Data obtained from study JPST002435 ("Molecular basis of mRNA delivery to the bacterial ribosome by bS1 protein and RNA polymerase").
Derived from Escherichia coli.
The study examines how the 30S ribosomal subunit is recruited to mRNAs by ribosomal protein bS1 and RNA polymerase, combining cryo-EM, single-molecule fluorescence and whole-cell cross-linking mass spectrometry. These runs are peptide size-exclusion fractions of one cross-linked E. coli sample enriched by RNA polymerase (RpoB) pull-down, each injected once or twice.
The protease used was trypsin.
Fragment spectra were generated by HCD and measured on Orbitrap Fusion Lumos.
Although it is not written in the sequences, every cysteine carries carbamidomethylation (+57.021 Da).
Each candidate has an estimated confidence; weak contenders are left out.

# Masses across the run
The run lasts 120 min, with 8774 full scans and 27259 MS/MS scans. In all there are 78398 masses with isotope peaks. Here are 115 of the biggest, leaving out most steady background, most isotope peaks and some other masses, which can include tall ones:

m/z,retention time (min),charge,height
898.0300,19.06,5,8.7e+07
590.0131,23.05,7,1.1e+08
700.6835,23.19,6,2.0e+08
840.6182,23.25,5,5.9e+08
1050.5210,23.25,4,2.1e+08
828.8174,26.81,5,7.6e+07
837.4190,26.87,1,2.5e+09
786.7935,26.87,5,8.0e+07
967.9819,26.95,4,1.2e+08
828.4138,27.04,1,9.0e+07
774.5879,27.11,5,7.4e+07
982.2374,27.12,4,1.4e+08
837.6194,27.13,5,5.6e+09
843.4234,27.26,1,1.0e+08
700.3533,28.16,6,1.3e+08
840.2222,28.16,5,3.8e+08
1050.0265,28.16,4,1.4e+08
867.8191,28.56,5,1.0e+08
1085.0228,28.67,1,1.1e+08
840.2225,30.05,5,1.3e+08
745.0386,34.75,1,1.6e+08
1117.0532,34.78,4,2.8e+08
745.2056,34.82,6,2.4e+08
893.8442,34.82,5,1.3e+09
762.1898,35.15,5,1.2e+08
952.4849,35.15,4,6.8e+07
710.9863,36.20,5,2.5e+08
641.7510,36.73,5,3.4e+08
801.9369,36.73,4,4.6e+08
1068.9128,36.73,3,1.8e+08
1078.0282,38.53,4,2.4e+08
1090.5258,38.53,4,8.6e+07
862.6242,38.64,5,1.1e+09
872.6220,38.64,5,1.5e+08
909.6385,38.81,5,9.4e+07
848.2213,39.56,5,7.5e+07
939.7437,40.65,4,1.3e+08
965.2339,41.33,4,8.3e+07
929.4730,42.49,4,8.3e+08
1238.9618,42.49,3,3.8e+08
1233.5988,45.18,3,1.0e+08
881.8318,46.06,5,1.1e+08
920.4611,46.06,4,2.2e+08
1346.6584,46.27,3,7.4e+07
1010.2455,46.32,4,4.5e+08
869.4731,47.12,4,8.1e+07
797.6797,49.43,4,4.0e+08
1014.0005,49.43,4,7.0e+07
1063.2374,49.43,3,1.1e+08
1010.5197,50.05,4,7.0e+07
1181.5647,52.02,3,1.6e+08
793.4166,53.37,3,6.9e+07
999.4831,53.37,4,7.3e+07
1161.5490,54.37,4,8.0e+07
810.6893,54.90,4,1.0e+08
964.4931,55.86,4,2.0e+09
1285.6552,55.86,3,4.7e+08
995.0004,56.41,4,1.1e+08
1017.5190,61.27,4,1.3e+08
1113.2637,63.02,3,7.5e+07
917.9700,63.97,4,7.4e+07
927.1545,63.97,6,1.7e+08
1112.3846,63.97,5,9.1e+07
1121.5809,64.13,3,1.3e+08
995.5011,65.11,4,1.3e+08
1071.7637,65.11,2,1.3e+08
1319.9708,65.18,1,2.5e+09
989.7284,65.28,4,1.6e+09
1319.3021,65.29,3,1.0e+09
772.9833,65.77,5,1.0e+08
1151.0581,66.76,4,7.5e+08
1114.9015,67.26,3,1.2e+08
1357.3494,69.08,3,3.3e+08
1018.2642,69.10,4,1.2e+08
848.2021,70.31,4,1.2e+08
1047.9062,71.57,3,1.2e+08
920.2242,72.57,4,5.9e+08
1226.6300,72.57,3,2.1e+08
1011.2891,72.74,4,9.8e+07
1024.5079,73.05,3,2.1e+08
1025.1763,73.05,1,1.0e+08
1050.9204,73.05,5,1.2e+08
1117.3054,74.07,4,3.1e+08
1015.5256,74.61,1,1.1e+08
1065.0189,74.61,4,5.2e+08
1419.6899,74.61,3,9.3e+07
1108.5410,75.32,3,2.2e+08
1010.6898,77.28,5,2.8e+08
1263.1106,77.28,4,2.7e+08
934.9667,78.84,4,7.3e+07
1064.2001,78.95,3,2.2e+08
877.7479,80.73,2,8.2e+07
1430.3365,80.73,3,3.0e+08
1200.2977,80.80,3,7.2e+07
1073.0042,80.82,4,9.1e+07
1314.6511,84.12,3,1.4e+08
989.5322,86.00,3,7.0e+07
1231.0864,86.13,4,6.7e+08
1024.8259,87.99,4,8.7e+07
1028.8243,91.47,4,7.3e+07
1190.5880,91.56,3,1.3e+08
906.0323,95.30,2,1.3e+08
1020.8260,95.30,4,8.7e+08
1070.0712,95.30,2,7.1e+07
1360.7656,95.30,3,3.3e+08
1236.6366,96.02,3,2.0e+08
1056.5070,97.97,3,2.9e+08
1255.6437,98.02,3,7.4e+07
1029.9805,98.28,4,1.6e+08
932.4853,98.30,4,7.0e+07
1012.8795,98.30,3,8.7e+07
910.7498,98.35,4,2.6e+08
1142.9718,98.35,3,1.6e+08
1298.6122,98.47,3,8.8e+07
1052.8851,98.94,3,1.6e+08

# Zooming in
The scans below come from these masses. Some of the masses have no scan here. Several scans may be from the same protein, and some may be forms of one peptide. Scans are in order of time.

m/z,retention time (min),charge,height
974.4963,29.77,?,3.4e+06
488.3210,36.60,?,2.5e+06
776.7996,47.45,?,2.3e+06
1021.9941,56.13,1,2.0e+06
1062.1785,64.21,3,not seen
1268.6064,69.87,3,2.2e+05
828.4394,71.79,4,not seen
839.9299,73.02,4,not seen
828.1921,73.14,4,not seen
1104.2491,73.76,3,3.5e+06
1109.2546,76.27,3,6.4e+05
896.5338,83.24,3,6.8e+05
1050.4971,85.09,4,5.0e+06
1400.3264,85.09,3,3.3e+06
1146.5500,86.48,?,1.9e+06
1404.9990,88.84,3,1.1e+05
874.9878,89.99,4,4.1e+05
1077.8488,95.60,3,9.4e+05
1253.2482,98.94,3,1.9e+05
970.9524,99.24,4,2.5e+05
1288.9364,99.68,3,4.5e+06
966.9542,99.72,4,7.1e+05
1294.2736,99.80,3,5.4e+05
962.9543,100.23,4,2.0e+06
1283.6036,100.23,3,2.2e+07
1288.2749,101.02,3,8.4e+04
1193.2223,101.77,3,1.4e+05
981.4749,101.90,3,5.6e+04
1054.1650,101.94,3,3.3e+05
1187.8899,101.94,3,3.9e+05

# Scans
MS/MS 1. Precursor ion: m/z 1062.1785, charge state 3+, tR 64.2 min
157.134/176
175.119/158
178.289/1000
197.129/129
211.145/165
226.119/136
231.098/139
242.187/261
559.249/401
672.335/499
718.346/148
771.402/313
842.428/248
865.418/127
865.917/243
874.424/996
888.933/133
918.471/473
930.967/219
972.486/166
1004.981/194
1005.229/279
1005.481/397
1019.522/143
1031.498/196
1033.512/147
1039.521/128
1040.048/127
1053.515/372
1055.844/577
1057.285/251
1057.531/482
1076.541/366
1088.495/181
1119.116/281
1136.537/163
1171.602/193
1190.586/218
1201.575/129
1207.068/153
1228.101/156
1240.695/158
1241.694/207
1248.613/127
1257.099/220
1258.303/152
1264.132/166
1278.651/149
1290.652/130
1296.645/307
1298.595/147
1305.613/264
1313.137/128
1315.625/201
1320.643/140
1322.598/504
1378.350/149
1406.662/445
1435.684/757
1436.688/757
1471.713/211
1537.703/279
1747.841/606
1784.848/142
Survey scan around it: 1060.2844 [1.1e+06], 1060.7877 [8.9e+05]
Matched peaks:
- y1, 175.119
- b14++, 888.933
- y8, 972.486
- y17++, 1031.498
- prec-NH3+++, 1055.844
- b21++, 1298.595
- y11, 1305.613
- y22++, 1320.643
- y12, 1406.662
Proposed sequence: FEEHLQHEAEERLQTM(+15.99)VSHFTIDPSR as its M+2 isotope
Est. probability: 0.70

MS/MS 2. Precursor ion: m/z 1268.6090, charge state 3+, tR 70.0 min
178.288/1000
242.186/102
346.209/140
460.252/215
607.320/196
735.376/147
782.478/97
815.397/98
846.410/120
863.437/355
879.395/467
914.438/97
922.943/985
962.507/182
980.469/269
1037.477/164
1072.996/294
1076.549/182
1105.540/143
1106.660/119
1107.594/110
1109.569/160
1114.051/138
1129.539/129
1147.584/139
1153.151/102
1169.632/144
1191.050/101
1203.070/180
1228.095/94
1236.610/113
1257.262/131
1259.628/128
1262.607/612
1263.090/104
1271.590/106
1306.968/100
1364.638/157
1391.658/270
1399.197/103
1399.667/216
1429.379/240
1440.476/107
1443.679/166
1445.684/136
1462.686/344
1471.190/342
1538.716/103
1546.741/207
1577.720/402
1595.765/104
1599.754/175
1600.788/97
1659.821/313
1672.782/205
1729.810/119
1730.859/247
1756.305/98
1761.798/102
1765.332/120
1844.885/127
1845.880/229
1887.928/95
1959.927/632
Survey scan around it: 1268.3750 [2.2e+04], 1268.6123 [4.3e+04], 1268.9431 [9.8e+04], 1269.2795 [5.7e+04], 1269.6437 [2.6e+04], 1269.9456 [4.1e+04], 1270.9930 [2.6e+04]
Matched peaks:
- y3, 346.209
- y4, 460.252
- y5, 607.320
- y6, 735.376
- y7-NH3, 846.410
- y7, 863.437
- b9, 914.438
- y17++, 922.943
- y8, 962.507
- b18++, 980.469
- y19++, 1037.477
- y20++, 1072.996
- y9, 1076.549
- b21-NH3++, 1105.540
- b21++, 1114.051
- y21++, 1129.539
- y10, 1147.584
- y22++, 1203.070
- y11, 1262.607
- b24-NH3++, 1263.090
- b24++, 1271.590
- b26++, 1364.638
- y12, 1391.658
- b13, 1399.667
- y26++, 1445.684
- y13, 1462.686
- b28++, 1471.190
- y28++, 1538.716
- b14, 1546.741
- y14, 1577.720
- b15, 1659.821
- b31++, 1672.782
- b32++, 1729.810
- b16, 1730.859
- b33-H2O++, 1756.305
- b33++, 1765.332
- y17, 1844.885
- b17, 1845.880
- b18, 1959.927
Proposed sequence: ATLEEAIDAAREEFLADNPGIDAEDANVQQFNAQK
Est. probability: 0.99

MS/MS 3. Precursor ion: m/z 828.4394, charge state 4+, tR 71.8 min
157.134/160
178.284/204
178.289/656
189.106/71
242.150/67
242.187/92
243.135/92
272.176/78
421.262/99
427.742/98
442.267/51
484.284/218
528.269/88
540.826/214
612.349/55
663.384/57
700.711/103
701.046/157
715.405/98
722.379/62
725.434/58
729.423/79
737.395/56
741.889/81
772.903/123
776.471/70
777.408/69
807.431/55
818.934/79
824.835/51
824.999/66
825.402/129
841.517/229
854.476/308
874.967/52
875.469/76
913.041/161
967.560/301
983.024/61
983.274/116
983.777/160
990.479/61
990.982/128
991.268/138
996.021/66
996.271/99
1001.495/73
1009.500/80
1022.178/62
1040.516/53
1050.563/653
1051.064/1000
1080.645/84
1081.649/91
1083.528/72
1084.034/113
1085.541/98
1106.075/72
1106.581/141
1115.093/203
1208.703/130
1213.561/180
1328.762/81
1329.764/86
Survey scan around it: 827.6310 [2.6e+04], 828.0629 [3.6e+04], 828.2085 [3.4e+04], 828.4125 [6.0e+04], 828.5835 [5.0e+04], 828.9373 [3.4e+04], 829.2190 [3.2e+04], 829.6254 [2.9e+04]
Matched peaks:
- y2-H2O, 242.187
- y8++, 421.262
- b5, 528.269
- y13-H2O++, 612.349
- y15++, 722.379
- y16++, 772.903
- y8, 841.517
- b10, 1009.500
Proposed sequence: GIEEVGPNNVPYIVATITSN(+0.98)SAGGQPVSLANLK
Est. probability: 0.45
Also possible: GIEEVGPNNVPYIVATITSNSAGGQ(+0.98)PVSLANLK [0.10]
Positional isomers that this scan does not fully resolve.

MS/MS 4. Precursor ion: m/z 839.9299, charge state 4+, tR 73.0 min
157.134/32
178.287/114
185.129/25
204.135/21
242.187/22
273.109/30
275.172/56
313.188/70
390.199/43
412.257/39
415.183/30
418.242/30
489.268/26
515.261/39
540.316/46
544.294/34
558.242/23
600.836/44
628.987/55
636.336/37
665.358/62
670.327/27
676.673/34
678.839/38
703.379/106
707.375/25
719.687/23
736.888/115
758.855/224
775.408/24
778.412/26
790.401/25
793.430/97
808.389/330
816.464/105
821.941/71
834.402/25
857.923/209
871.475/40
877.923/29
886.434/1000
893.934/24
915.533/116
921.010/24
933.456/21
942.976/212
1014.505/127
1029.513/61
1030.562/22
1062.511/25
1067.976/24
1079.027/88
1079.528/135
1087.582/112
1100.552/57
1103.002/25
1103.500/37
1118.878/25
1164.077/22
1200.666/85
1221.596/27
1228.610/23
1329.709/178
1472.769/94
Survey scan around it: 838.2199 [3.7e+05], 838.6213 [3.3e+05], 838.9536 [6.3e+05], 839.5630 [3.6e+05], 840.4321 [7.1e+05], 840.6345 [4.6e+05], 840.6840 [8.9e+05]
Matched peaks:
- a2, 157.134
- b2, 185.129
- y2, 204.135
- internal EE(+14.02), 273.109
- y3, 275.172
- b3, 313.188
- y4, 390.199
- b4, 412.257
- internal DGLE, 415.183
- y5, 489.268
- y11++, 515.261
- b5, 540.316
- y19+++, 628.987
- y6, 636.336
- y14-NH3++, 670.327
- y20+++, 676.673
- y14++, 678.839
- b6, 703.379
- y7, 707.375
- y21+++, 719.687
- y15++, 758.855
- y8, 778.412
- y16++, 808.389
- b7, 816.464
- y17++, 857.923
- y18-NH3++, 877.923
- y18++, 886.434
- b8, 915.533
- y19++, 942.976
- y20++, 1014.505
- y11, 1029.513
- b9, 1030.562
- y21++, 1079.027
- y21++ isotope, 1079.528
- b10, 1087.582
- y12, 1100.552
- y23++, 1164.077
- b11, 1200.666
- y24++, 1221.596
- y13, 1228.610
- b12, 1329.709
- b13, 1472.769
Proposed sequence: IAQVQYLVDGLEE(+14.02)IGVVCQQAGGHAAFVDAGK
Est. probability: 0.90

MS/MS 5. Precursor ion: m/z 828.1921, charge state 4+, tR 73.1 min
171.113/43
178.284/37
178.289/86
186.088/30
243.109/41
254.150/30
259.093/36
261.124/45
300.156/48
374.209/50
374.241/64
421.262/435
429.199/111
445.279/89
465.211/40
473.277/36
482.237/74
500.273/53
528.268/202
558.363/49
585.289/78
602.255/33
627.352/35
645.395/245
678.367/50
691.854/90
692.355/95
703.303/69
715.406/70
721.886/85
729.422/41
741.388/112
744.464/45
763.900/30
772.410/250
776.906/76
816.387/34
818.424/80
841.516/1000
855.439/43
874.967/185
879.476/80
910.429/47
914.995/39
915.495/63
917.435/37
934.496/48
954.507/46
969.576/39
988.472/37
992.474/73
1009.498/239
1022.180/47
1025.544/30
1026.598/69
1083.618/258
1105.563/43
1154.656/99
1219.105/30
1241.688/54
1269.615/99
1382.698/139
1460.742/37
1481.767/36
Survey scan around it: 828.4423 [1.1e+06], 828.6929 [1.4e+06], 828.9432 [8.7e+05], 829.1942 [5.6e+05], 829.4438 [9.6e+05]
Matched peaks:
- b2, 171.113
- internal GQ, 186.088
- internal GGQ, 243.109
- internal VGP, 254.150
- internal EE, 259.093
- internal PY, 261.124
- b3, 300.156
- internal PYI, 374.209
- y3, 374.241
- y8++, 421.262
- b4, 429.199
- y4, 445.279
- internal VPYI, 473.277
- a5, 500.273
- b5, 528.268
- y5, 558.363
- b6, 585.289
- y6, 645.395
- y14++, 678.367
- y15++, 721.886
- y7, 744.464
- y16-NH3++, 763.900
- y16++, 772.410
- y8, 841.516
- y18++, 879.476
- b9, 910.429
- y19++, 914.995
- y19++ isotope, 915.495
- y9, 969.576
- b10-NH3, 992.474
- b10, 1009.498
- y10, 1026.598
- y11, 1083.618
- y12, 1154.656
- y13, 1241.688
- b12, 1269.615
- b13, 1382.698
- b14, 1481.767
Proposed sequence: GIEEVGPNNVPYIVATITSNSAGGQPVSLANLK
Est. probability: 0.99

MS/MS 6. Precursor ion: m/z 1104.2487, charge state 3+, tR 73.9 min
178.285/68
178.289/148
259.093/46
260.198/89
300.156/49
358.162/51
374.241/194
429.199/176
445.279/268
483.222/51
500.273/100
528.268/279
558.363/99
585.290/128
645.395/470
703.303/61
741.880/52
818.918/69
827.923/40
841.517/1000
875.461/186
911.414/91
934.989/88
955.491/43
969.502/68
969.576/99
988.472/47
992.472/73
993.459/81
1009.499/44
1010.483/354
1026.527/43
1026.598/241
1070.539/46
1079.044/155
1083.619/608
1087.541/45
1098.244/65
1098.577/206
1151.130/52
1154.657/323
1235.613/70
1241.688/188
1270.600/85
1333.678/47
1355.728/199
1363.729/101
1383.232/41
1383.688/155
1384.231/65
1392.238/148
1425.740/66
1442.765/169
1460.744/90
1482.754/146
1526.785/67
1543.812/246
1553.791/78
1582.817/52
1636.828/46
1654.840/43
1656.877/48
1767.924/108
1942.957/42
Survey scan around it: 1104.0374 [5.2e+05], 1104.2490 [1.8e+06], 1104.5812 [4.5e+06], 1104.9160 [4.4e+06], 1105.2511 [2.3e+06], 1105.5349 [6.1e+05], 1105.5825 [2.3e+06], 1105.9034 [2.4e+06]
Relative to scan 5, this peptide measures about 0.98 Da heavier. Shared peaks include scan 5's y5, y6, y8, y9, y10, y11, y12 and y13. Moved by the same mass: that scan's b9 to 911.414, b10 to 1010.483, b12 to 1270.600, b13 to 1383.688, b14 to 1482.754.
Matched peaks:
- internal EE, 259.093
- y2, 260.198
- b3, 300.156
- internal EEV, 358.162
- y3, 374.241
- b4, 429.199
- y4, 445.279
- a5, 500.273
- b5, 528.268
- y5, 558.363
- b6, 585.290
- y6, 645.395
- y8, 841.517
- b9, 911.414
- y9, 969.576
- b10-H2O, 992.472
- b10-NH3, 993.459
- b10, 1010.483
- y10, 1026.598
- y11, 1083.619
- prec-H2O+++, 1098.244
- prec-NH3+++, 1098.577
- y23++, 1151.130
- y12, 1154.657
- y13, 1241.688
- b12, 1270.600
- y14, 1355.728
- y27++, 1363.729
- y28-H2O++, 1383.232
- b13, 1383.688
- y28++, 1392.238
- y15-NH3, 1425.740
- y15, 1442.765
- b14, 1482.754
- y16-NH3, 1526.785
- y16, 1543.812
- b15, 1553.791
- b16-H2O, 1636.828
- b16, 1654.840
- b17, 1767.924
Proposed sequence: GIEEVGPN(+0.98)NVPYIVATITSNSAGGQPVSLANLK
Est. probability: 0.65
Also possible: GIEEVGPNN(+0.98)VPYIVATITSNSAGGQPVSLANLK [0.35]
Positional isomers that this scan does not fully resolve.

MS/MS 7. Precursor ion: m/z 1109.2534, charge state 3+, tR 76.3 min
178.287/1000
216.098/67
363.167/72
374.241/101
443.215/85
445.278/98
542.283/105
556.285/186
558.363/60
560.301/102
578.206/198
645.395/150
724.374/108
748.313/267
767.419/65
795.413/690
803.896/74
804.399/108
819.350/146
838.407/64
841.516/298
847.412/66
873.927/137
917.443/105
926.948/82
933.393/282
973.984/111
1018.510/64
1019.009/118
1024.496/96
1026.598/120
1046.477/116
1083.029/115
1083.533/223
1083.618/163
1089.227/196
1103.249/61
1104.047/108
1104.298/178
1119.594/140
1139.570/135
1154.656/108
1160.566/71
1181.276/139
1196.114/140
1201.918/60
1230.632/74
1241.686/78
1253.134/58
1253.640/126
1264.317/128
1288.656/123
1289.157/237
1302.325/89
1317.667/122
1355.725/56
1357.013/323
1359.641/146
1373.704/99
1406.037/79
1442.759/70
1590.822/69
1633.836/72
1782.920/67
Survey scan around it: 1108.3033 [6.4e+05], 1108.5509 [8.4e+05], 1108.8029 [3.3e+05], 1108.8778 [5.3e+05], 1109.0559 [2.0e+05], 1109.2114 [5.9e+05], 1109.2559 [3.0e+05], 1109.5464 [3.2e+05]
Matched peaks:
- y3, 374.241
- y4, 445.278
- y5, 558.363
- y6, 645.395
- y8, 841.516
- y10, 1026.598
- y11, 1083.618
- prec-H2O+++, 1103.249
- y12, 1154.656
- y13, 1241.686
- y14, 1355.725
- y15, 1442.759
- b17, 1782.920
Proposed sequence: GIEEVGP(+15.99)NNVPYIVATITSNSAGGQPVSLANLK
Est. probability: 0.15
Also possible: GIEEVGPNNVP(+15.99)YIVATITSNSAGGQPVSLANLK [0.15]
Positional isomers that this scan does not fully resolve.

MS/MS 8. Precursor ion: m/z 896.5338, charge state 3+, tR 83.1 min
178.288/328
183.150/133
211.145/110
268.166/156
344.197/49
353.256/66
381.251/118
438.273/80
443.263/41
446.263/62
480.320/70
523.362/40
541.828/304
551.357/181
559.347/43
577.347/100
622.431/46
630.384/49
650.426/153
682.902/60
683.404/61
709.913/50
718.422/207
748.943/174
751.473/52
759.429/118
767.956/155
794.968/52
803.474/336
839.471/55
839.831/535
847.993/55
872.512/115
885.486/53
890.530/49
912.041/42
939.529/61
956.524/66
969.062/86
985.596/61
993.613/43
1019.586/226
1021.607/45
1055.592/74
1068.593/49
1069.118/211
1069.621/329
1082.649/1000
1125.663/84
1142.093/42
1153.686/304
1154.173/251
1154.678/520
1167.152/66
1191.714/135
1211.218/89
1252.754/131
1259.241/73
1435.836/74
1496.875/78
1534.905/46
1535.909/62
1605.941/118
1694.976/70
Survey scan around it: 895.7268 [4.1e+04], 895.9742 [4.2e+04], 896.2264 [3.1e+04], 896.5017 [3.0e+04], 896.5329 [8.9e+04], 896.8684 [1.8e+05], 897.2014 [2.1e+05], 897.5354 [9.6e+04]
Matched peaks:
- internal LP-CO, 183.150
- internal LP, 211.145
- b3, 268.166
- internal TNK, 344.197
- a4, 353.256
- b4, 381.251
- b5, 438.273
- internal VTNK, 443.263
- y4, 446.263
- internal PLGLV, 480.320
- a6, 523.362
- y10++, 541.828
- b6, 551.357
- y5, 559.347
- y11++, 577.347
- a7, 622.431
- y6, 630.384
- b7, 650.426
- b14-NH3++, 709.913
- b14++, 718.422
- y14++, 748.943
- b8, 751.473
- y7, 759.429
- b15++, 767.956
- b16-NH3++, 794.968
- b16++, 803.474
- y24+++, 839.831
- y16++, 847.993
- y8, 872.512
- prec-H2O+++, 890.530
- y17++, 912.041
- y18++, 969.062
- y9, 985.596
- b10, 993.613
- y19++, 1019.586
- y20++, 1069.118
- y20++ isotope, 1069.621
- y10, 1082.649
- y21++, 1125.663
- y11, 1153.686
- y22++, 1154.173
- y22++ isotope, 1154.678
- b12, 1191.714
- y12, 1252.754
- y24++, 1259.241
- b14, 1435.836
- y14, 1496.875
- b15, 1534.905
- b15 isotope, 1535.909
- b16, 1605.941
- y16, 1694.976
Proposed sequence: GLPLGLVTNKPTPFVAPLLEALDIAK
Est. probability: 0.99

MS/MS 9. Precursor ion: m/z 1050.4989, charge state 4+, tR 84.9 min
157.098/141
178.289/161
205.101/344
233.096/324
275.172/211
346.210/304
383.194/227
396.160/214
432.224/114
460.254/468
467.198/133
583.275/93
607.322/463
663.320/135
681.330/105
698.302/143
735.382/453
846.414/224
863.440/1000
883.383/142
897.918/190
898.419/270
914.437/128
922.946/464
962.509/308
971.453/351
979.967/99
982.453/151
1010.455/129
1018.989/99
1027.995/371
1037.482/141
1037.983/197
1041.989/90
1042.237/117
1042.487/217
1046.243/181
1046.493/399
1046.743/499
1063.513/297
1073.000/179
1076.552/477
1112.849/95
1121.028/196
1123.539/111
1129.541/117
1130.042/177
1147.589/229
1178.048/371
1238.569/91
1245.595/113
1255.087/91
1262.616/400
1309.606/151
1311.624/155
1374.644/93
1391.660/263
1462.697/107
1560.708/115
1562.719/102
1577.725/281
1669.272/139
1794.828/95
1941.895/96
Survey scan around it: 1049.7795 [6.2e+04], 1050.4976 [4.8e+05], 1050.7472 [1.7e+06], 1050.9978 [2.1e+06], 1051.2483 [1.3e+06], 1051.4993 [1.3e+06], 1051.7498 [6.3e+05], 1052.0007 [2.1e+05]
Compared with scan 2, this peptide measures about 395.16 Da heavier. The peaks in common include scan 2's y11, y12, y13, y14, y17++, y19++, y20++ and y21++. Moved by the same mass, divided by the ion's charge: that scan's b9 to 1309.606 (b12 here), b13 to 1794.828 (b16 here), b14 to 1941.895 (b17 here), b18++ to 1178.048 (b21++ here), b21++ to 1311.624 (b24++ here).
Matched peaks:
- a2, 205.101
- b2, 233.096
- y2, 275.172
- y3, 346.210
- internal PGID, 383.194
- b3, 396.160
- y7++, 432.224
- y4, 460.254
- b4, 467.198
- internal PGIDAE, 583.275
- y5, 607.322
- b6-H2O, 663.320
- b6, 681.330
- y6, 735.382
- y7-NH3, 846.414
- y7, 863.440
- b16++, 897.918
- b16++ isotope, 898.419
- y17-NH3++, 914.437
- y17++, 922.946
- y8, 962.509
- b17++, 971.453
- y18++, 979.967
- a9, 982.453
- b9, 1010.455
- b18-H2O++, 1018.989
- b18++, 1027.995
- y19++, 1037.482
- y19++ isotope, 1037.983
- prec-NH3++++, 1046.243
- prec-NH3++++ isotope, 1046.493
- prec-NH3++++ 2nd isotope, 1046.743
- b19++, 1063.513
- y20++, 1073.000
- y9, 1076.552
- b20++, 1121.028
- b10, 1123.539
- y21++, 1129.541
- y21++ isotope, 1130.042
- y10, 1147.589
- b21++, 1178.048
- b11, 1238.569
- y11-NH3, 1245.595
- b23++, 1255.087
- y11, 1262.616
- b12, 1309.606
- b24++, 1311.624
- y12-NH3, 1374.644
- y12, 1391.660
- y13, 1462.697
- y14-NH3, 1560.708
- y14, 1577.725
- b16, 1794.828
- b17, 1941.895
Proposed sequence: TMYATLEEAIDAAREEFLADNPGIDAEDANVQQFNAQK
Est. probability: 0.99

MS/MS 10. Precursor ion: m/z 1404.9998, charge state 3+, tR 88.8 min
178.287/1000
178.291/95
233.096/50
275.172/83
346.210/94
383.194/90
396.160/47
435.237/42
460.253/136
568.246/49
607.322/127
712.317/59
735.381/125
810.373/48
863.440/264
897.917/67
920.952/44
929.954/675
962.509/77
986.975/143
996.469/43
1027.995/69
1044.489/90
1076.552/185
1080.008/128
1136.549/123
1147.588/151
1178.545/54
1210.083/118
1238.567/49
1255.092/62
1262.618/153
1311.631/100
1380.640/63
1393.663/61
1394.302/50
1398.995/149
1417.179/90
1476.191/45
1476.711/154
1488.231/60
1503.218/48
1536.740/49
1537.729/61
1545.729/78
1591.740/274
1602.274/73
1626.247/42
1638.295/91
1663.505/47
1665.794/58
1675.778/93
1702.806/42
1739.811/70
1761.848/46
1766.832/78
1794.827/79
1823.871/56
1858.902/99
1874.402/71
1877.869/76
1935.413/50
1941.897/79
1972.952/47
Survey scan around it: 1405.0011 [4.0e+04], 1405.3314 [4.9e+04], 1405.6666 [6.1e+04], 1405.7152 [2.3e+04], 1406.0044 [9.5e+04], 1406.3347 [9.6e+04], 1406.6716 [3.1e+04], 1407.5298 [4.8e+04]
Against scan 9, the neutral mass is about 14.01 Da heavier. Recurring here: scan 9's y4, y5, y6, y7, y8, y9, y10 and y11. Moved by the same mass, divided by the ion's charge: that scan's y13 to 1476.711, y14 to 1591.740, y17++ to 929.954, y18++ to 986.975, y19++ to 1044.489.
Matched peaks:
- b2, 233.096
- y2, 275.172
- y3, 346.210
- internal PGID, 383.194
- b3, 396.160
- y4, 460.253
- b5, 568.246
- y5, 607.322
- y6, 735.381
- b7, 810.373
- y7, 863.440
- b16++, 897.917
- y17-H2O++, 920.952
- y17++, 929.954
- y8, 962.509
- y18++, 986.975
- b18++, 1027.995
- y19++, 1044.489
- y9, 1076.552
- y20++, 1080.008
- y21++, 1136.549
- y10, 1147.588
- y22++, 1210.083
- b11, 1238.567
- b23++, 1255.092
- y11, 1262.618
- b24++, 1311.631
- b13, 1380.640
- prec-H2O+++, 1398.995
- y25++, 1417.179
- b27++, 1476.191
- y13, 1476.711
- b14, 1536.740
- y28++, 1545.729
- y14, 1591.740
- y29++, 1602.274
- b30++, 1626.247
- b15, 1665.794
- b31++, 1675.778
- b32++, 1739.811
- y16, 1761.848
- y32++, 1766.832
- b16, 1794.827
- y17, 1858.902
- b17, 1941.897
- y18, 1972.952
Proposed sequence: TMYATLEEAIDAAREEFLADNPGIDAE(+14.02)DANVQQFNAQK
Est. probability: 0.85

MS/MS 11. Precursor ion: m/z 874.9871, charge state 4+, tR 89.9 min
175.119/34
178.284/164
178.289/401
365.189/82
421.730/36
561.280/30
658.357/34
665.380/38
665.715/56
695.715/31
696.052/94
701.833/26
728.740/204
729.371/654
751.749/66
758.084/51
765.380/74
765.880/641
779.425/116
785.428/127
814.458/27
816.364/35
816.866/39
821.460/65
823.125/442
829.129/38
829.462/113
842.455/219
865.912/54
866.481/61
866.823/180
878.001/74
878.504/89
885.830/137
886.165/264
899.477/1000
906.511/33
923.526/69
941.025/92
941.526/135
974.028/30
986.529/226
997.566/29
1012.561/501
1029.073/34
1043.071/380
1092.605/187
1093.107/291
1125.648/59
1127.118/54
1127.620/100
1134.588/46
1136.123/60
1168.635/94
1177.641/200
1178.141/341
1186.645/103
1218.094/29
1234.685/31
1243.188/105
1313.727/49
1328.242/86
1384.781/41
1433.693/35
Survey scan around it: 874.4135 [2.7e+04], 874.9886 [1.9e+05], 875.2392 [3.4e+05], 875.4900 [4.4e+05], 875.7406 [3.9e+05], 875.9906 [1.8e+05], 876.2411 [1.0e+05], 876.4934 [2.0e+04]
Matched peaks:
- y1, 175.119
- y6++, 365.189
- y7++, 421.730
- y4, 561.280
- b20+++, 695.715
- b21+++, 728.740
- y6, 729.371
- b16++, 821.460
- b24+++, 829.129
- y7, 842.455
- b25+++, 866.823
- b17++, 878.001
- b17++ isotope, 878.504
- b26+++, 885.830
- b26+++ isotope, 886.165
- y8, 899.477
- b18++, 906.511
- b27+++, 923.526
- b19++, 986.529
- y9, 1012.561
- b20++, 1043.071
- b21++, 1092.605
- b21++ isotope, 1093.107
- y10, 1125.648
- b22-H2O++, 1127.118
- b22-H2O++ isotope, 1127.620
- b22++, 1136.123
- b23-H2O++, 1177.641
- b23-NH3++, 1178.141
- b23++, 1186.645
- b24-NH3++, 1234.685
- b24++, 1243.188
- y12, 1313.727
- b26++, 1328.242
- b27++, 1384.781
Proposed sequence: DLPQGSRPLLVSHGIALGCLVSTILGLPAWAER
Est. probability: 0.90

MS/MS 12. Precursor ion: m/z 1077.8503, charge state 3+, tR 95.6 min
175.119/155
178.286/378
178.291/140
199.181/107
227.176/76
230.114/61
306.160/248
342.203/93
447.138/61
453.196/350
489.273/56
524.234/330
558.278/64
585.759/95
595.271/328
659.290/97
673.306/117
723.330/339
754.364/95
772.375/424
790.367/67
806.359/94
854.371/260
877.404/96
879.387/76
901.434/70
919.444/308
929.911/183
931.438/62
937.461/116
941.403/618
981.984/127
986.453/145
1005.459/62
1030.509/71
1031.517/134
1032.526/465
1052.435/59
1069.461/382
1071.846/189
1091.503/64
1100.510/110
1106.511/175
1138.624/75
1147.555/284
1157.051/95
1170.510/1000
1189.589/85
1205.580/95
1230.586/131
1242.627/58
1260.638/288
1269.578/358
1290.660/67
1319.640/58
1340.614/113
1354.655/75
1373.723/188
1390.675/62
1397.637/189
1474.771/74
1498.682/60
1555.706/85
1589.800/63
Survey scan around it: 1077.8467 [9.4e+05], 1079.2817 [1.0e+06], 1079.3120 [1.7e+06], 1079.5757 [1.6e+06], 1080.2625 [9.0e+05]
Matched peaks:
- y1, 175.119
- a2, 199.181
- b2, 227.176
- internal TQ, 230.114
- y2, 306.160
- b3, 342.203
- internal DSED, 447.138
- y3, 453.196
- internal FIDL, 489.273
- y4, 524.234
- b5, 558.278
- y10++, 585.759
- y5, 595.271
- b6, 673.306
- y6, 723.330
- b7-H2O, 754.364
- b7, 772.375
- y7-CH4SO, 790.367
- y7, 854.371
- y8-CH4SO, 877.404
- y17++, 879.387
- b8-H2O, 901.434
- b8, 919.444
- y18++, 929.911
- y8, 941.403
- y19++, 986.453
- y9-CH4SO, 1005.459
- b9, 1032.526
- y9-NH3, 1052.435
- y9, 1069.461
- prec-H2O+++, 1071.846
- y21-H2O++, 1091.503
- y21++, 1100.510
- y10-CH4SO, 1106.511
- b10, 1147.555
- y22++, 1157.051
- y10, 1170.510
- y11-CH4SO, 1205.580
- y23++, 1230.586
- b11-H2O, 1242.627
- b11, 1260.638
- y11, 1269.578
- y12, 1340.614
- b12, 1373.723
- y13, 1397.637
- b13, 1474.771
- y14, 1498.682
- y15, 1555.706
- b14, 1589.800
Proposed sequence: LLDSEDVFIDLLTDSGTGAVTQSMQAAM(+15.99)MR
Est. probability: 0.90
Also possible: LLDSEDVFIDLLTDSGTGAVTQSMQAAMM(+15.99)R [0.05]
Positional isomers that this scan does not fully resolve.

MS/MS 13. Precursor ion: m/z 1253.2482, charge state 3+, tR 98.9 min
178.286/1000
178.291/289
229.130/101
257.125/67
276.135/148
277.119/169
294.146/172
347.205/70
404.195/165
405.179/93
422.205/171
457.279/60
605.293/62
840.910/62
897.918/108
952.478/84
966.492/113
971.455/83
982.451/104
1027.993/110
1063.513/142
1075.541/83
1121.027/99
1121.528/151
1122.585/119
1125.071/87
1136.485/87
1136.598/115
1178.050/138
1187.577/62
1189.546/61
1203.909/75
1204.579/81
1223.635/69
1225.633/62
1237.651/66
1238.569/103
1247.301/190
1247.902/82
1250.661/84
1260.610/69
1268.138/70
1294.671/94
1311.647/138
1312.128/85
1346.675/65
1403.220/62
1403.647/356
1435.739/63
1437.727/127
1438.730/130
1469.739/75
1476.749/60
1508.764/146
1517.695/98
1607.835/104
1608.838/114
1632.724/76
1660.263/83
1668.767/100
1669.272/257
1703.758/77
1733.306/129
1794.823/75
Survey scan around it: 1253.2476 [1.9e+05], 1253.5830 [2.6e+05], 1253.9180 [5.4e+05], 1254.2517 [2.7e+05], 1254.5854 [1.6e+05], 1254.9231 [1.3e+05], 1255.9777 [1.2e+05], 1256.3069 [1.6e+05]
Relative to scan 9, this peptide measures about 441.24 Da lighter. Shared peaks include that scan's b11, b16, b16++, b17++, b18++, b19++, b20++ and b21++. Shifted by that mass: that scan's y6 to 294.146 (y2 here), y7 to 422.205 (y3 here), y14 to 1136.485 (y10 here).
Matched peaks:
- y2-H2O, 276.135
- y2-NH3, 277.119
- y2, 294.146
- y3-H2O, 404.195
- y3-NH3, 405.179
- y3, 422.205
- b16++, 897.918
- b17++, 971.455
- b18++, 1027.993
- b19++, 1063.513
- b20++, 1121.027
- y31+++, 1121.528
- y10, 1136.485
- b21++, 1178.050
- y21++, 1189.546
- b11, 1238.569
- y13, 1403.647
- y14, 1517.695
- y15, 1632.724
- b31-NH3++, 1660.263
- b31++, 1668.767
- b31++ isotope, 1669.272
- y16, 1703.758
- b16, 1794.823
Proposed sequence: TMYATLEEAIDAAREEFLADNPGIDAEDANVQQF
Est. probability: 0.90

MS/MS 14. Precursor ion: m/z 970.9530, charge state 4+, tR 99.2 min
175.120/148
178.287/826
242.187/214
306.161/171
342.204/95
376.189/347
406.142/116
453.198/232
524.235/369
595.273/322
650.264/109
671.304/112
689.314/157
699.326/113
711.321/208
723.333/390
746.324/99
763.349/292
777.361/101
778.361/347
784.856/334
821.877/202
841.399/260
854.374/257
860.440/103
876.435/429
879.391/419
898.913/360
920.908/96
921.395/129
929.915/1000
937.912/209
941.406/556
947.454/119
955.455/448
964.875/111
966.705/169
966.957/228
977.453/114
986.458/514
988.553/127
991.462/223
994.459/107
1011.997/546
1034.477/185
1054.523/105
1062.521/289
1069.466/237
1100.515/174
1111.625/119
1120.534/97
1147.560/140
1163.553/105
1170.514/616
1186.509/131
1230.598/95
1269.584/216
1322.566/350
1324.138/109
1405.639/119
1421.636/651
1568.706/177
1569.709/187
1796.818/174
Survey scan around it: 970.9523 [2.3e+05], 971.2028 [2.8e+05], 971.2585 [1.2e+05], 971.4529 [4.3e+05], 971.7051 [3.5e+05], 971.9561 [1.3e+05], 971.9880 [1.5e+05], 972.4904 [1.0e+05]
Compared with scan 12, this peptide measures about 649.25 Da heavier. The peaks in common include that scan's y9, y10, y11, y17++, y18++, y19++, y21++ and y23++. Shifted by that mass: scan 12's b2 to 876.435 (b8 here), b3 to 991.462 (b9 here), b6 to 1322.566 (b12 here), b7 to 1421.636 (b13 here), b8 to 1568.706 (b14 here).
Matched peaks:
- y1, 175.120
- y2, 306.161
- internal LLD, 342.204
- internal FID, 376.189
- b4, 406.142
- y3, 453.198
- y4, 524.235
- y5, 595.273
- b6, 650.264
- y13++, 699.326
- y6, 723.333
- b7-NH3, 746.324
- b7, 763.349
- y15++, 778.361
- y16++, 821.877
- y7, 854.374
- b8, 876.435
- y17++, 879.391
- y18-H2O++, 920.908
- y18-NH3++, 921.395
- y18++, 929.915
- y8, 941.406
- prec-NH3++++, 966.705
- prec-NH3++++ isotope, 966.957
- y19-H2O++, 977.453
- y19++, 986.458
- b9, 991.462
- y20-NH3++, 1034.477
- y9, 1069.466
- y21++, 1100.515
- y10, 1170.514
- y23++, 1230.598
- y11, 1269.584
- b12, 1322.566
- b13, 1421.636
- b14, 1568.706
- b14 isotope, 1569.709
- b16, 1796.818
Proposed sequence: SGM(+15.99)NPFLLDSEDVFIDLLTDSGTGAVTQSMQAAM(+15.99)MR
Est. probability: 0.85
Also possible: SGM(+15.99)NPFLLDSEDVFIDLLTDSGTGAVTQSMQAAMM(+15.99)R [0.15]
Positional isomers that this scan does not fully resolve.

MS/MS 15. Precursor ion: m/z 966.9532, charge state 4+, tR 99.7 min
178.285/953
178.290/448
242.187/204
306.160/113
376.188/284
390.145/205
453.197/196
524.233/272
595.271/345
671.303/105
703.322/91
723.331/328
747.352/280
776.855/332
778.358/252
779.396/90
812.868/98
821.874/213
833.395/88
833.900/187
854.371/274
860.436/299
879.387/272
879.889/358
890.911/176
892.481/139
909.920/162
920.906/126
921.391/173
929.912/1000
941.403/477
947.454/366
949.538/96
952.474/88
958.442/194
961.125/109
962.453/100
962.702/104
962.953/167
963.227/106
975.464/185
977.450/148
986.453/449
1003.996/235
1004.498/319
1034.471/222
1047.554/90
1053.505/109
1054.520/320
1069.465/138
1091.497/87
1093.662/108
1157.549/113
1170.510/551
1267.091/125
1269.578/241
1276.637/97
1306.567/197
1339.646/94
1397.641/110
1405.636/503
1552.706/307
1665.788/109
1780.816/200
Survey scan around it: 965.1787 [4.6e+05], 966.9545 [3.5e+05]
Against scan 14, this peptide measures about 16.00 Da lighter. Shared peaks include scan 14's y9, y10, y11, y15++, y16++, y17++, y18++ and y19++. Shifted by that mass: scan 14's b4 to 390.145, b7 to 747.352, b8 to 860.436, b9 to 975.464, b12 to 1306.567.
Matched peaks:
- y2, 306.160
- internal FID, 376.188
- b4, 390.145
- y3, 453.197
- y4, 524.233
- y5, 595.271
- y6, 723.331
- b7, 747.352
- y15++, 778.358
- y16-H2O++, 812.868
- y16++, 821.874
- y7, 854.371
- b8, 860.436
- y17++, 879.387
- y17++ isotope, 879.889
- y18-H2O++, 920.906
- y18-NH3++, 921.391
- y18++, 929.912
- y8, 941.403
- b9-NH3, 958.442
- prec-H2O++++, 962.453
- prec-NH3++++, 962.702
- prec-NH3++++ isotope, 962.953
- b9, 975.464
- y19-H2O++, 977.450
- y19++, 986.453
- y9, 1069.465
- y21-H2O++, 1091.497
- y10, 1170.510
- y11, 1269.578
- b12, 1306.567
- y13, 1397.641
- b13, 1405.636
- b14, 1552.706
- b15, 1665.788
- b16, 1780.816
Proposed sequence: SGMNPFLLDSEDVFIDLLTDSGTGAVTQSMQAAM(+15.99)MR
Est. probability: 0.90
Also possible: SGMNPFLLDSEDVFIDLLTDSGTGAVTQSMQAAMM(+15.99)R [0.10]
Positional isomers that this scan does not fully resolve.

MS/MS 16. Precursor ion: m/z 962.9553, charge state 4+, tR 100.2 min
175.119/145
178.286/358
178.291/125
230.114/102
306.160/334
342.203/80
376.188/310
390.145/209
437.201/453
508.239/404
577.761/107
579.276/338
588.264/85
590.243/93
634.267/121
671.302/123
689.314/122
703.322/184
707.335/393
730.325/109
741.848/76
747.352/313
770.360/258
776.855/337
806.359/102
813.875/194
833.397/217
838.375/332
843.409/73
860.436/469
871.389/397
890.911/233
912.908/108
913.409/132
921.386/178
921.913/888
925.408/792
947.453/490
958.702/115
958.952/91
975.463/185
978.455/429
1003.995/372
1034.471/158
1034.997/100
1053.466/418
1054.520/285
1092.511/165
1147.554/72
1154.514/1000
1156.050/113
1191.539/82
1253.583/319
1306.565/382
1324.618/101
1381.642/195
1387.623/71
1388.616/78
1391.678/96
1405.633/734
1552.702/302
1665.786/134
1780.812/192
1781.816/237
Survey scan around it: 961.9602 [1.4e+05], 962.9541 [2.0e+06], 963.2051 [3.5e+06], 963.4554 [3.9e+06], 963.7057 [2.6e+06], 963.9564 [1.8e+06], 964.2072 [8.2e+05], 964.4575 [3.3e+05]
Against scan 15, this peptide measures about 15.99 Da lighter. Shared peaks include scan 15's b8, b9, b12, b13, b14, b15, b16 and y2. Shifted by that mass: scan 15's y3 to 437.201, y4 to 508.239, y5 to 579.276, y6 to 707.335, y7 to 838.375.
Matched peaks:
- y1, 175.119
- internal TQ, 230.114
- y2, 306.160
- internal LLD, 342.203
- internal FID, 376.188
- b4, 390.145
- y3, 437.201
- y4, 508.239
- y10++, 577.761
- y5, 579.276
- b6, 634.267
- y6, 707.335
- b7-NH3, 730.325
- y14++, 741.848
- b7, 747.352
- y15++, 770.360
- y16++, 813.875
- y7, 838.375
- b8-NH3, 843.409
- b8, 860.436
- y17++, 871.389
- y18-H2O++, 912.908
- y18-H2O++ isotope, 913.409
- y18++, 921.913
- y8, 925.408
- prec-NH3++++, 958.702
- prec-NH3++++ isotope, 958.952
- b9, 975.463
- y19++, 978.455
- y20++, 1034.997
- y9, 1053.466
- y21++, 1092.511
- y10, 1154.514
- b11, 1191.539
- y11, 1253.583
- b12, 1306.565
- y12, 1324.618
- y13, 1381.642
- b13-H2O, 1387.623
- b13-NH3, 1388.616
- b13, 1405.633
- b14, 1552.702
- b15, 1665.786
- b16, 1780.812
- b16 isotope, 1781.816
Proposed sequence: SGMNPFLLDSEDVFIDLLTDSGTGAVTQSMQAAMMR
Est. probability: 0.99

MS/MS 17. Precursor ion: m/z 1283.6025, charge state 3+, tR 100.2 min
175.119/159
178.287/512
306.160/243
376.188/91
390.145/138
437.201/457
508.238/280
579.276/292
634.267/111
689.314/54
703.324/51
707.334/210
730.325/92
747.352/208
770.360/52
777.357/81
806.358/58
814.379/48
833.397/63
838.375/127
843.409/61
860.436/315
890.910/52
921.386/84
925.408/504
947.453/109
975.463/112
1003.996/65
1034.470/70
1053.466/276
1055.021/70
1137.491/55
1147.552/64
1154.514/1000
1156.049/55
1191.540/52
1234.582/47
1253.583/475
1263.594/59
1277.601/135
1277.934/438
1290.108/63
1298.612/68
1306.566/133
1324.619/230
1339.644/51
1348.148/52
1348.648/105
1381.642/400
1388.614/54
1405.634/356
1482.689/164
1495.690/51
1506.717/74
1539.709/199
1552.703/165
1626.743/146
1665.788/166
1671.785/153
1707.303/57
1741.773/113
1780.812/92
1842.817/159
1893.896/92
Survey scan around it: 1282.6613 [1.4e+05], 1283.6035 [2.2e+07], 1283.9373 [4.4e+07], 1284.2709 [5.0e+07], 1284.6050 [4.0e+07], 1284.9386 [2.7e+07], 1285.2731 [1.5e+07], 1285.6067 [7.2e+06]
The same neutral mass as scan 16, at another charge and at about the same time. Recurring here: scan 16's y7, y8, y9, y10, y11, y12, y13 and y15++.
Matched peaks:
- y1, 175.119
- y2, 306.160
- internal FID, 376.188
- b4, 390.145
- y3, 437.201
- y4, 508.238
- y5, 579.276
- b6, 634.267
- y6, 707.334
- b7-NH3, 730.325
- b7, 747.352
- y15++, 770.360
- y7, 838.375
- b8-NH3, 843.409
- b8, 860.436
- y8, 925.408
- b9, 975.463
- y9, 1053.466
- y10-NH3, 1137.491
- y10, 1154.514
- b11, 1191.540
- y11, 1253.583
- prec-H2O+++, 1277.601
- prec-NH3+++, 1277.934
- b12, 1306.566
- y12, 1324.619
- y13, 1381.642
- b13-NH3, 1388.614
- b13, 1405.634
- y14, 1482.689
- y15, 1539.709
- b14, 1552.703
- y16, 1626.743
- b15, 1665.788
- y17, 1741.773
- b16, 1780.812
- y18, 1842.817
- b17, 1893.896
Proposed sequence: SGMNPFLLDSEDVFIDLLTDSGTGAVTQSMQAAMMR
Est. probability: 0.99

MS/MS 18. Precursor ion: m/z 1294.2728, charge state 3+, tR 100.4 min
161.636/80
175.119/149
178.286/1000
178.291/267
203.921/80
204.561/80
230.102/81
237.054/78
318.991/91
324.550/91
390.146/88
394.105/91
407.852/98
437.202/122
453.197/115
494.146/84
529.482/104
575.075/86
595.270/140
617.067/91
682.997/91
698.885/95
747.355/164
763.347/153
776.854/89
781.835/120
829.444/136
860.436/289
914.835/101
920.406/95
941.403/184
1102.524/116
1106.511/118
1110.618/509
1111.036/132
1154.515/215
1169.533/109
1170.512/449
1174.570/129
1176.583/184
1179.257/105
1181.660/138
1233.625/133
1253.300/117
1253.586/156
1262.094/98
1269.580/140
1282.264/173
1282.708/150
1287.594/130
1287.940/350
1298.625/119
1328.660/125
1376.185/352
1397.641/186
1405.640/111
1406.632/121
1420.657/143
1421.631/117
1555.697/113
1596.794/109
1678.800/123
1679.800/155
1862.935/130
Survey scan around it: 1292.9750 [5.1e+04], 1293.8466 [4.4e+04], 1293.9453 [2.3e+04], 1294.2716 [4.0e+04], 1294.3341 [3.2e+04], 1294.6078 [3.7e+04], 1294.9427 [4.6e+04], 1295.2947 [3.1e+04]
Matched peaks:
- y1, 175.119
- y3, 453.197
- y5, 595.270
- b7, 763.347
- y8, 941.403
- y10-CH4SO, 1106.511
- y10, 1170.512
- y11, 1269.580
- y13, 1397.641
- b13, 1421.631
- y15, 1555.697
Proposed sequence: SGM(+15.99)NPFLLDSEDVFIDLLTDSGTGAVTQSMQAAM(+15.99)MR
Est. probability: 0.45
Also possible: SGM(+15.99)NPFLLDSEDVFIDLLTDSGTGAVTQSMQAAMM(+15.99)R [0.40]
Positional isomers that this scan does not fully resolve.

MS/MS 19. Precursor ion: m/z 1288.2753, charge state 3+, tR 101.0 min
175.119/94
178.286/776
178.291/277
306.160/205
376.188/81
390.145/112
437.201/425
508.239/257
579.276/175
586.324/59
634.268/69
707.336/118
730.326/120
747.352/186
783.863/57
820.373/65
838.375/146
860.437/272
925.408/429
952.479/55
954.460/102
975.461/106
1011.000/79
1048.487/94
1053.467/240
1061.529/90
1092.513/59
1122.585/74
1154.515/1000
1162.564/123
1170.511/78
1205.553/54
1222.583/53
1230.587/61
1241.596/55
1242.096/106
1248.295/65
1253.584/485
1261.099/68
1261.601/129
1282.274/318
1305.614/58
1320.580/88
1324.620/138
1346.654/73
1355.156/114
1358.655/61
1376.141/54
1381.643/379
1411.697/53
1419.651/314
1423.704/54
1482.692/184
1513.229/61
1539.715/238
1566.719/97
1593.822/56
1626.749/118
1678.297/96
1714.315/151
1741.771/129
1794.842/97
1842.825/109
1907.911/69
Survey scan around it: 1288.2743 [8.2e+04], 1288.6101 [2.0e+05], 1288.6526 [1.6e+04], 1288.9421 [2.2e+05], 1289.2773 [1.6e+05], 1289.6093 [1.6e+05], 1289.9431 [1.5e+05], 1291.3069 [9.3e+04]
Compared with scan 16, this peptide measures about 14.01 Da heavier. Recurring here: scan 16's y7, y8, y9, y10, y11, y12, y13 and y21++. Moved by the same mass: that scan's b11 to 1205.553, b12 to 1320.580, b13 to 1419.651, b14 to 1566.719, b16 to 1794.842.
Matched peaks:
- y1, 175.119
- y2, 306.160
- internal FID, 376.188
- b4, 390.145
- y3, 437.201
- y4, 508.239
- y5, 579.276
- internal PFLLD, 586.324
- b6, 634.268
- y6, 707.336
- b7-NH3, 730.326
- b7, 747.352
- y7, 838.375
- b8, 860.437
- y8, 925.408
- b9, 975.461
- y9, 1053.467
- y21++, 1092.513
- y10, 1154.515
- b11, 1205.553
- y23++, 1222.583
- y11, 1253.584
- prec-H2O+++, 1282.274
- b12, 1320.580
- y12, 1324.620
- y13, 1381.643
- b13, 1419.651
- y14, 1482.692
- y15, 1539.715
- b14, 1566.719
- y16, 1626.749
- y17, 1741.771
- b16, 1794.842
- y18, 1842.825
- b17, 1907.911
Proposed sequence: SGMNPFLLDSE(+14.02)DVFIDLLTDSGTGAVTQSMQAAMMR
Est. probability: 0.80

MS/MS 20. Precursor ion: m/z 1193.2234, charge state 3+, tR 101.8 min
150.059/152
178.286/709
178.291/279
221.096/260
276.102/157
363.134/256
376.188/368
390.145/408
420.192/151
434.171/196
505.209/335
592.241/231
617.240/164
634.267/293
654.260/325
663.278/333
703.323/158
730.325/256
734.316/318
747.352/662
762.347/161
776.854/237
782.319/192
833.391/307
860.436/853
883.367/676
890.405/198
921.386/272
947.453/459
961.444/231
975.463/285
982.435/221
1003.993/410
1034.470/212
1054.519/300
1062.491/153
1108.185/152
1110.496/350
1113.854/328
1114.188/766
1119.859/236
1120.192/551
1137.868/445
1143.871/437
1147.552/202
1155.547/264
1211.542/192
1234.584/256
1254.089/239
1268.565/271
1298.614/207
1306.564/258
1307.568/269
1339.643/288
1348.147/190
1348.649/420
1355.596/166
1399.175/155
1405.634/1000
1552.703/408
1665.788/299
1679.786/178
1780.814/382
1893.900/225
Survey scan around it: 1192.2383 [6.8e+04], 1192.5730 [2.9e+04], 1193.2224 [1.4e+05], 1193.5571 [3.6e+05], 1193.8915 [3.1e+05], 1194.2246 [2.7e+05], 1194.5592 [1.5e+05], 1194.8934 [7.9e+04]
Compared with scan 15, this peptide measures about 287.14 Da lighter. The peaks in common include scan 15's b7, b8, b9, b12, b13, b14, b15 and b16. Shifted by that mass: that scan's y8 to 654.260 (y6 here), y9 to 782.319 (y7 here), y10 to 883.367 (y8 here), y11 to 982.435 (y9 here), y13 to 1110.496 (y11 here).
Matched peaks:
- y1, 150.059
- y2, 221.096
- b3, 276.102
- internal QSM(+15.99), 363.134
- internal FID, 376.188
- b4, 390.145
- y4, 420.192
- internal SM(+15.99)QA, 434.171
- b6-NH3, 617.240
- b6, 634.267
- y6, 654.260
- b7-NH3, 730.325
- b7, 747.352
- y7, 782.319
- b8, 860.436
- y8, 883.367
- b9, 975.463
- y9, 982.435
- b10, 1062.491
- y11, 1110.496
- y12-CH4SO, 1147.552
- y12, 1211.542
- y13, 1268.565
- b12, 1306.564
- b12 isotope, 1307.568
- y14, 1355.596
- b13, 1405.634
- b14, 1552.703
- b15, 1665.788
- b16, 1780.814
- b17, 1893.900
Proposed sequence: SGMNPFLLDSEDVFIDLLTDSGTGAVTQSM(+15.99)QAAM
Est. probability: 0.99

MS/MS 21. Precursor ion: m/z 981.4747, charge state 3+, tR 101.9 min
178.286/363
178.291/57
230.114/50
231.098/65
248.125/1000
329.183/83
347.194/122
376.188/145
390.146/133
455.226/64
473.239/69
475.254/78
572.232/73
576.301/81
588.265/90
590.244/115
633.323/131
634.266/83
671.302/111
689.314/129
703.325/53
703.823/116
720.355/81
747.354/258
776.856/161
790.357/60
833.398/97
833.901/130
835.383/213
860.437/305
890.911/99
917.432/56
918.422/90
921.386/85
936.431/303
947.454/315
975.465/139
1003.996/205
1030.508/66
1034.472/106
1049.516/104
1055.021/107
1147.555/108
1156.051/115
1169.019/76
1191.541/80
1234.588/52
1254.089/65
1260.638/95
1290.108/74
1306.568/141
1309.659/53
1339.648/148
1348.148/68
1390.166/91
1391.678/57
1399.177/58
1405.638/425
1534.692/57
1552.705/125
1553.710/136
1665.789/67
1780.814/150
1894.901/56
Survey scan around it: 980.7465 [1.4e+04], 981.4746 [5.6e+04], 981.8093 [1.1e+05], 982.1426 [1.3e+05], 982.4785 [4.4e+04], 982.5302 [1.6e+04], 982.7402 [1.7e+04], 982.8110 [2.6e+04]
Relative to scan 17, this peptide measures about 906.38 Da lighter. The peaks in common include scan 17's b8, b9, b11, b12, b13, b14, b15 and b16. Shifted by that mass: scan 17's y10 to 248.125 (y2 here), y11 to 347.194 (y3 here), y13 to 475.254 (y5 here), y14 to 576.301 (y6 here), y15 to 633.323 (y7 here).
Matched peaks:
- y2-H2O, 230.114
- y2-NH3, 231.098
- y2, 248.125
- y3-H2O, 329.183
- y3, 347.194
- internal FID, 376.188
- b4, 390.146
- y5, 475.254
- y6, 576.301
- y7, 633.323
- b6, 634.266
- y8-NH3, 703.325
- y8, 720.355
- b7, 747.354
- y9, 835.383
- b8, 860.437
- y10-H2O, 918.422
- y10, 936.431
- b9, 975.465
- y11, 1049.516
- b11, 1191.541
- b12, 1306.568
- b13, 1405.638
- b14-H2O, 1534.692
- b14, 1552.705
- b14 isotope, 1553.710
- b15, 1665.789
- b16, 1780.814
Proposed sequence: SGMNPFLLDSEDVFIDLLTDSGTGAVTQ
Est. probability: 0.99

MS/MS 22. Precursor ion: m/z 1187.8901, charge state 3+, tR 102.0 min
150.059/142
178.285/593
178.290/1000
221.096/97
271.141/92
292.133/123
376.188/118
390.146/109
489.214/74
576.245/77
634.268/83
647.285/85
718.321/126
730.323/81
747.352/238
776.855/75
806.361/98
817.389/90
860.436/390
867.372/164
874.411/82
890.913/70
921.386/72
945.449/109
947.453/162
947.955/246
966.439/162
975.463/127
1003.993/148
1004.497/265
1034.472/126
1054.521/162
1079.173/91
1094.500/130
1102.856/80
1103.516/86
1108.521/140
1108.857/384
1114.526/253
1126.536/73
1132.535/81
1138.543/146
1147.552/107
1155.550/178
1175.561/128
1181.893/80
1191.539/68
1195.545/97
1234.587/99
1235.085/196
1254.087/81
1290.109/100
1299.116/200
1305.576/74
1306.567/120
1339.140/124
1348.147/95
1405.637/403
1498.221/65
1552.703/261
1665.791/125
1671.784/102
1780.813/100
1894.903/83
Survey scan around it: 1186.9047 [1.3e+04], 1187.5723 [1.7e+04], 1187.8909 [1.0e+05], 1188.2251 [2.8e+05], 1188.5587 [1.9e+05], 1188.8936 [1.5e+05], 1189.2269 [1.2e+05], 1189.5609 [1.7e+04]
Compared with scan 20, this peptide measures about 16.00 Da lighter. Recurring here: that scan's b9, b12, b13, b14, b15, b16, y1 and y2. Moved by the same mass: scan 20's y8 to 867.372, y9 to 966.439, y11 to 1094.500, y12 to 1195.545.
Matched peaks:
- y1, 150.059
- y2, 221.096
- internal QAA, 271.141
- y3, 292.133
- internal FID, 376.188
- b4, 390.146
- b6, 634.268
- b7-NH3, 730.323
- b7, 747.352
- b8, 860.436
- y8, 867.372
- y9, 966.439
- b9, 975.463
- y11, 1094.500
- prec-H2O+++, 1181.893
- b11, 1191.539
- y12, 1195.545
- b12, 1306.567
- b13, 1405.637
- b14, 1552.703
- b15, 1665.791
- b16, 1780.813
Proposed sequence: SGMNPFLLDSEDVFIDLLTDSGTGAVTQSMQAAM
Est. probability: 0.99

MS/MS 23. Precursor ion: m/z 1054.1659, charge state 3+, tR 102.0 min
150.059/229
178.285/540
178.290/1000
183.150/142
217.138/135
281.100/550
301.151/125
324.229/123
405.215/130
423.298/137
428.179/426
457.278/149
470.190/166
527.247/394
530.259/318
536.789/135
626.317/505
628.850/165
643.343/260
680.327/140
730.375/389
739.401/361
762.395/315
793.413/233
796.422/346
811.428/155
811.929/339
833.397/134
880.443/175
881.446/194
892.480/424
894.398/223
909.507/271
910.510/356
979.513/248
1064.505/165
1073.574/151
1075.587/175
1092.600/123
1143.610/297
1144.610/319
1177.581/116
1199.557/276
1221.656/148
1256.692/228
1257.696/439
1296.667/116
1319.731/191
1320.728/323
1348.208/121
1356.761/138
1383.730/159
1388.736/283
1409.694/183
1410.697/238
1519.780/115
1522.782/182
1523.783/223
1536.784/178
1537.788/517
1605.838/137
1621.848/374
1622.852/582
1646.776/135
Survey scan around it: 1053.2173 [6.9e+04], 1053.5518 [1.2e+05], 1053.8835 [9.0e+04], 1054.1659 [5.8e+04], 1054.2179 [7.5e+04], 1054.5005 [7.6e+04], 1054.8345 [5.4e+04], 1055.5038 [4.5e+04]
Matched peaks:
- y1, 150.059
- y9-H2O, 833.397
Proposed sequence: SGMNPFLLDSEDVFIDLLTDSGTGAVTQSM
Est. probability: 0.40

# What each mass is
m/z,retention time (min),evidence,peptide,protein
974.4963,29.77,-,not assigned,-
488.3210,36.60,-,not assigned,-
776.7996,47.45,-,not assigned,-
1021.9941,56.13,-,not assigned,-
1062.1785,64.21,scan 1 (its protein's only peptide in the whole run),FEEHLQHEAEERLQTM(+15.99)VSHFTIDPSR as its M+2 isotope (uncertain),"uspG, if the peptide is right (rests on one peptide)"
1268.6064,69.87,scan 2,ATLEEAIDAAREEFLADNPGIDAEDANVQQFNAQK,msyB
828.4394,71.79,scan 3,GIEEVGPNNVPYIVATITSN(+0.98)SAGGQPVSLANLK (only a guess),"tnaA, if the peptide is right"
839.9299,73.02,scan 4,IAQVQYLVDGLEE(+14.02)IGVVCQQAGGHAAFVDAGK,tnaA
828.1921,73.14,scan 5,GIEEVGPNNVPYIVATITSNSAGGQPVSLANLK,tnaA
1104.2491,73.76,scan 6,GIEEVGPN(+0.98)NVPYIVATITSNSAGGQPVSLANLK (site uncertain),tnaA
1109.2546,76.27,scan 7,GIEEVGP(+15.99)NNVPYIVATITSNSAGGQPVSLANLK (only a guess),"tnaA, if the peptide is right"
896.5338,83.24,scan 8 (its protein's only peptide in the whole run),GLPLGLVTNKPTPFVAPLLEALDIAK,gph (rests on one peptide)
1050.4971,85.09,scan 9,TMYATLEEAIDAAREEFLADNPGIDAEDANVQQFNAQK,msyB
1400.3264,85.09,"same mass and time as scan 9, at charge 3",TMYATLEEAIDAAREEFLADNPGIDAEDANVQQFNAQK,msyB
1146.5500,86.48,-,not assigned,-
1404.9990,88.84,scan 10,TMYATLEEAIDAAREEFLADNPGIDAE(+14.02)DANVQQFNAQK,msyB
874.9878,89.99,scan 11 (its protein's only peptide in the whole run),DLPQGSRPLLVSHGIALGCLVSTILGLPAWAER,gpmB (rests on one peptide)
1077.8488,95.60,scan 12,LLDSEDVFIDLLTDSGTGAVTQSMQAAM(+15.99)MR (site uncertain),tnaA
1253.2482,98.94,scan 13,TMYATLEEAIDAAREEFLADNPGIDAEDANVQQF,msyB
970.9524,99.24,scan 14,SGM(+15.99)NPFLLDSEDVFIDLLTDSGTGAVTQSMQAAM(+15.99)MR (site uncertain),tnaA
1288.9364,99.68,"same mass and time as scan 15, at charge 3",SGMNPFLLDSEDVFIDLLTDSGTGAVTQSMQAAM(+15.99)MR (site uncertain),tnaA
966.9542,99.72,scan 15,SGMNPFLLDSEDVFIDLLTDSGTGAVTQSMQAAM(+15.99)MR (site uncertain),tnaA
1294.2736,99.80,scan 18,SGM(+15.99)NPFLLDSEDVFIDLLTDSGTGAVTQSMQAAM(+15.99)MR (site uncertain),tnaA
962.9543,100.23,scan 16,SGMNPFLLDSEDVFIDLLTDSGTGAVTQSMQAAMMR,tnaA
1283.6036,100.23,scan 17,SGMNPFLLDSEDVFIDLLTDSGTGAVTQSMQAAMMR,tnaA
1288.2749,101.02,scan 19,SGMNPFLLDSE(+14.02)DVFIDLLTDSGTGAVTQSMQAAMMR (uncertain),"tnaA, if the peptide is right"
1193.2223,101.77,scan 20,SGMNPFLLDSEDVFIDLLTDSGTGAVTQSM(+15.99)QAAM,tnaA
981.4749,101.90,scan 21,SGMNPFLLDSEDVFIDLLTDSGTGAVTQ,tnaA
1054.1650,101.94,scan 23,SGMNPFLLDSEDVFIDLLTDSGTGAVTQSM (only a guess),"tnaA, if the peptide is right"
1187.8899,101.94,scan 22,SGMNPFLLDSEDVFIDLLTDSGTGAVTQSMQAAM,tnaA

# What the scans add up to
- Scans 2, 9, 10 and 13: 3 peptides of Acidic protein MsyB (msyB, P25738). These scans cover residues 2-39 of its 124 residues.
- Scans 4, 5, 6, 12, 14, 15, 16, 17, 18, 20, 21 and 22: 6 peptides of Tryptophanase (tnaA, Q8XB34). These scans cover residues 34-69, 179-211 and 335-366 of its 471 residues. Scans 3, 7, 19 and 23 may belong here too.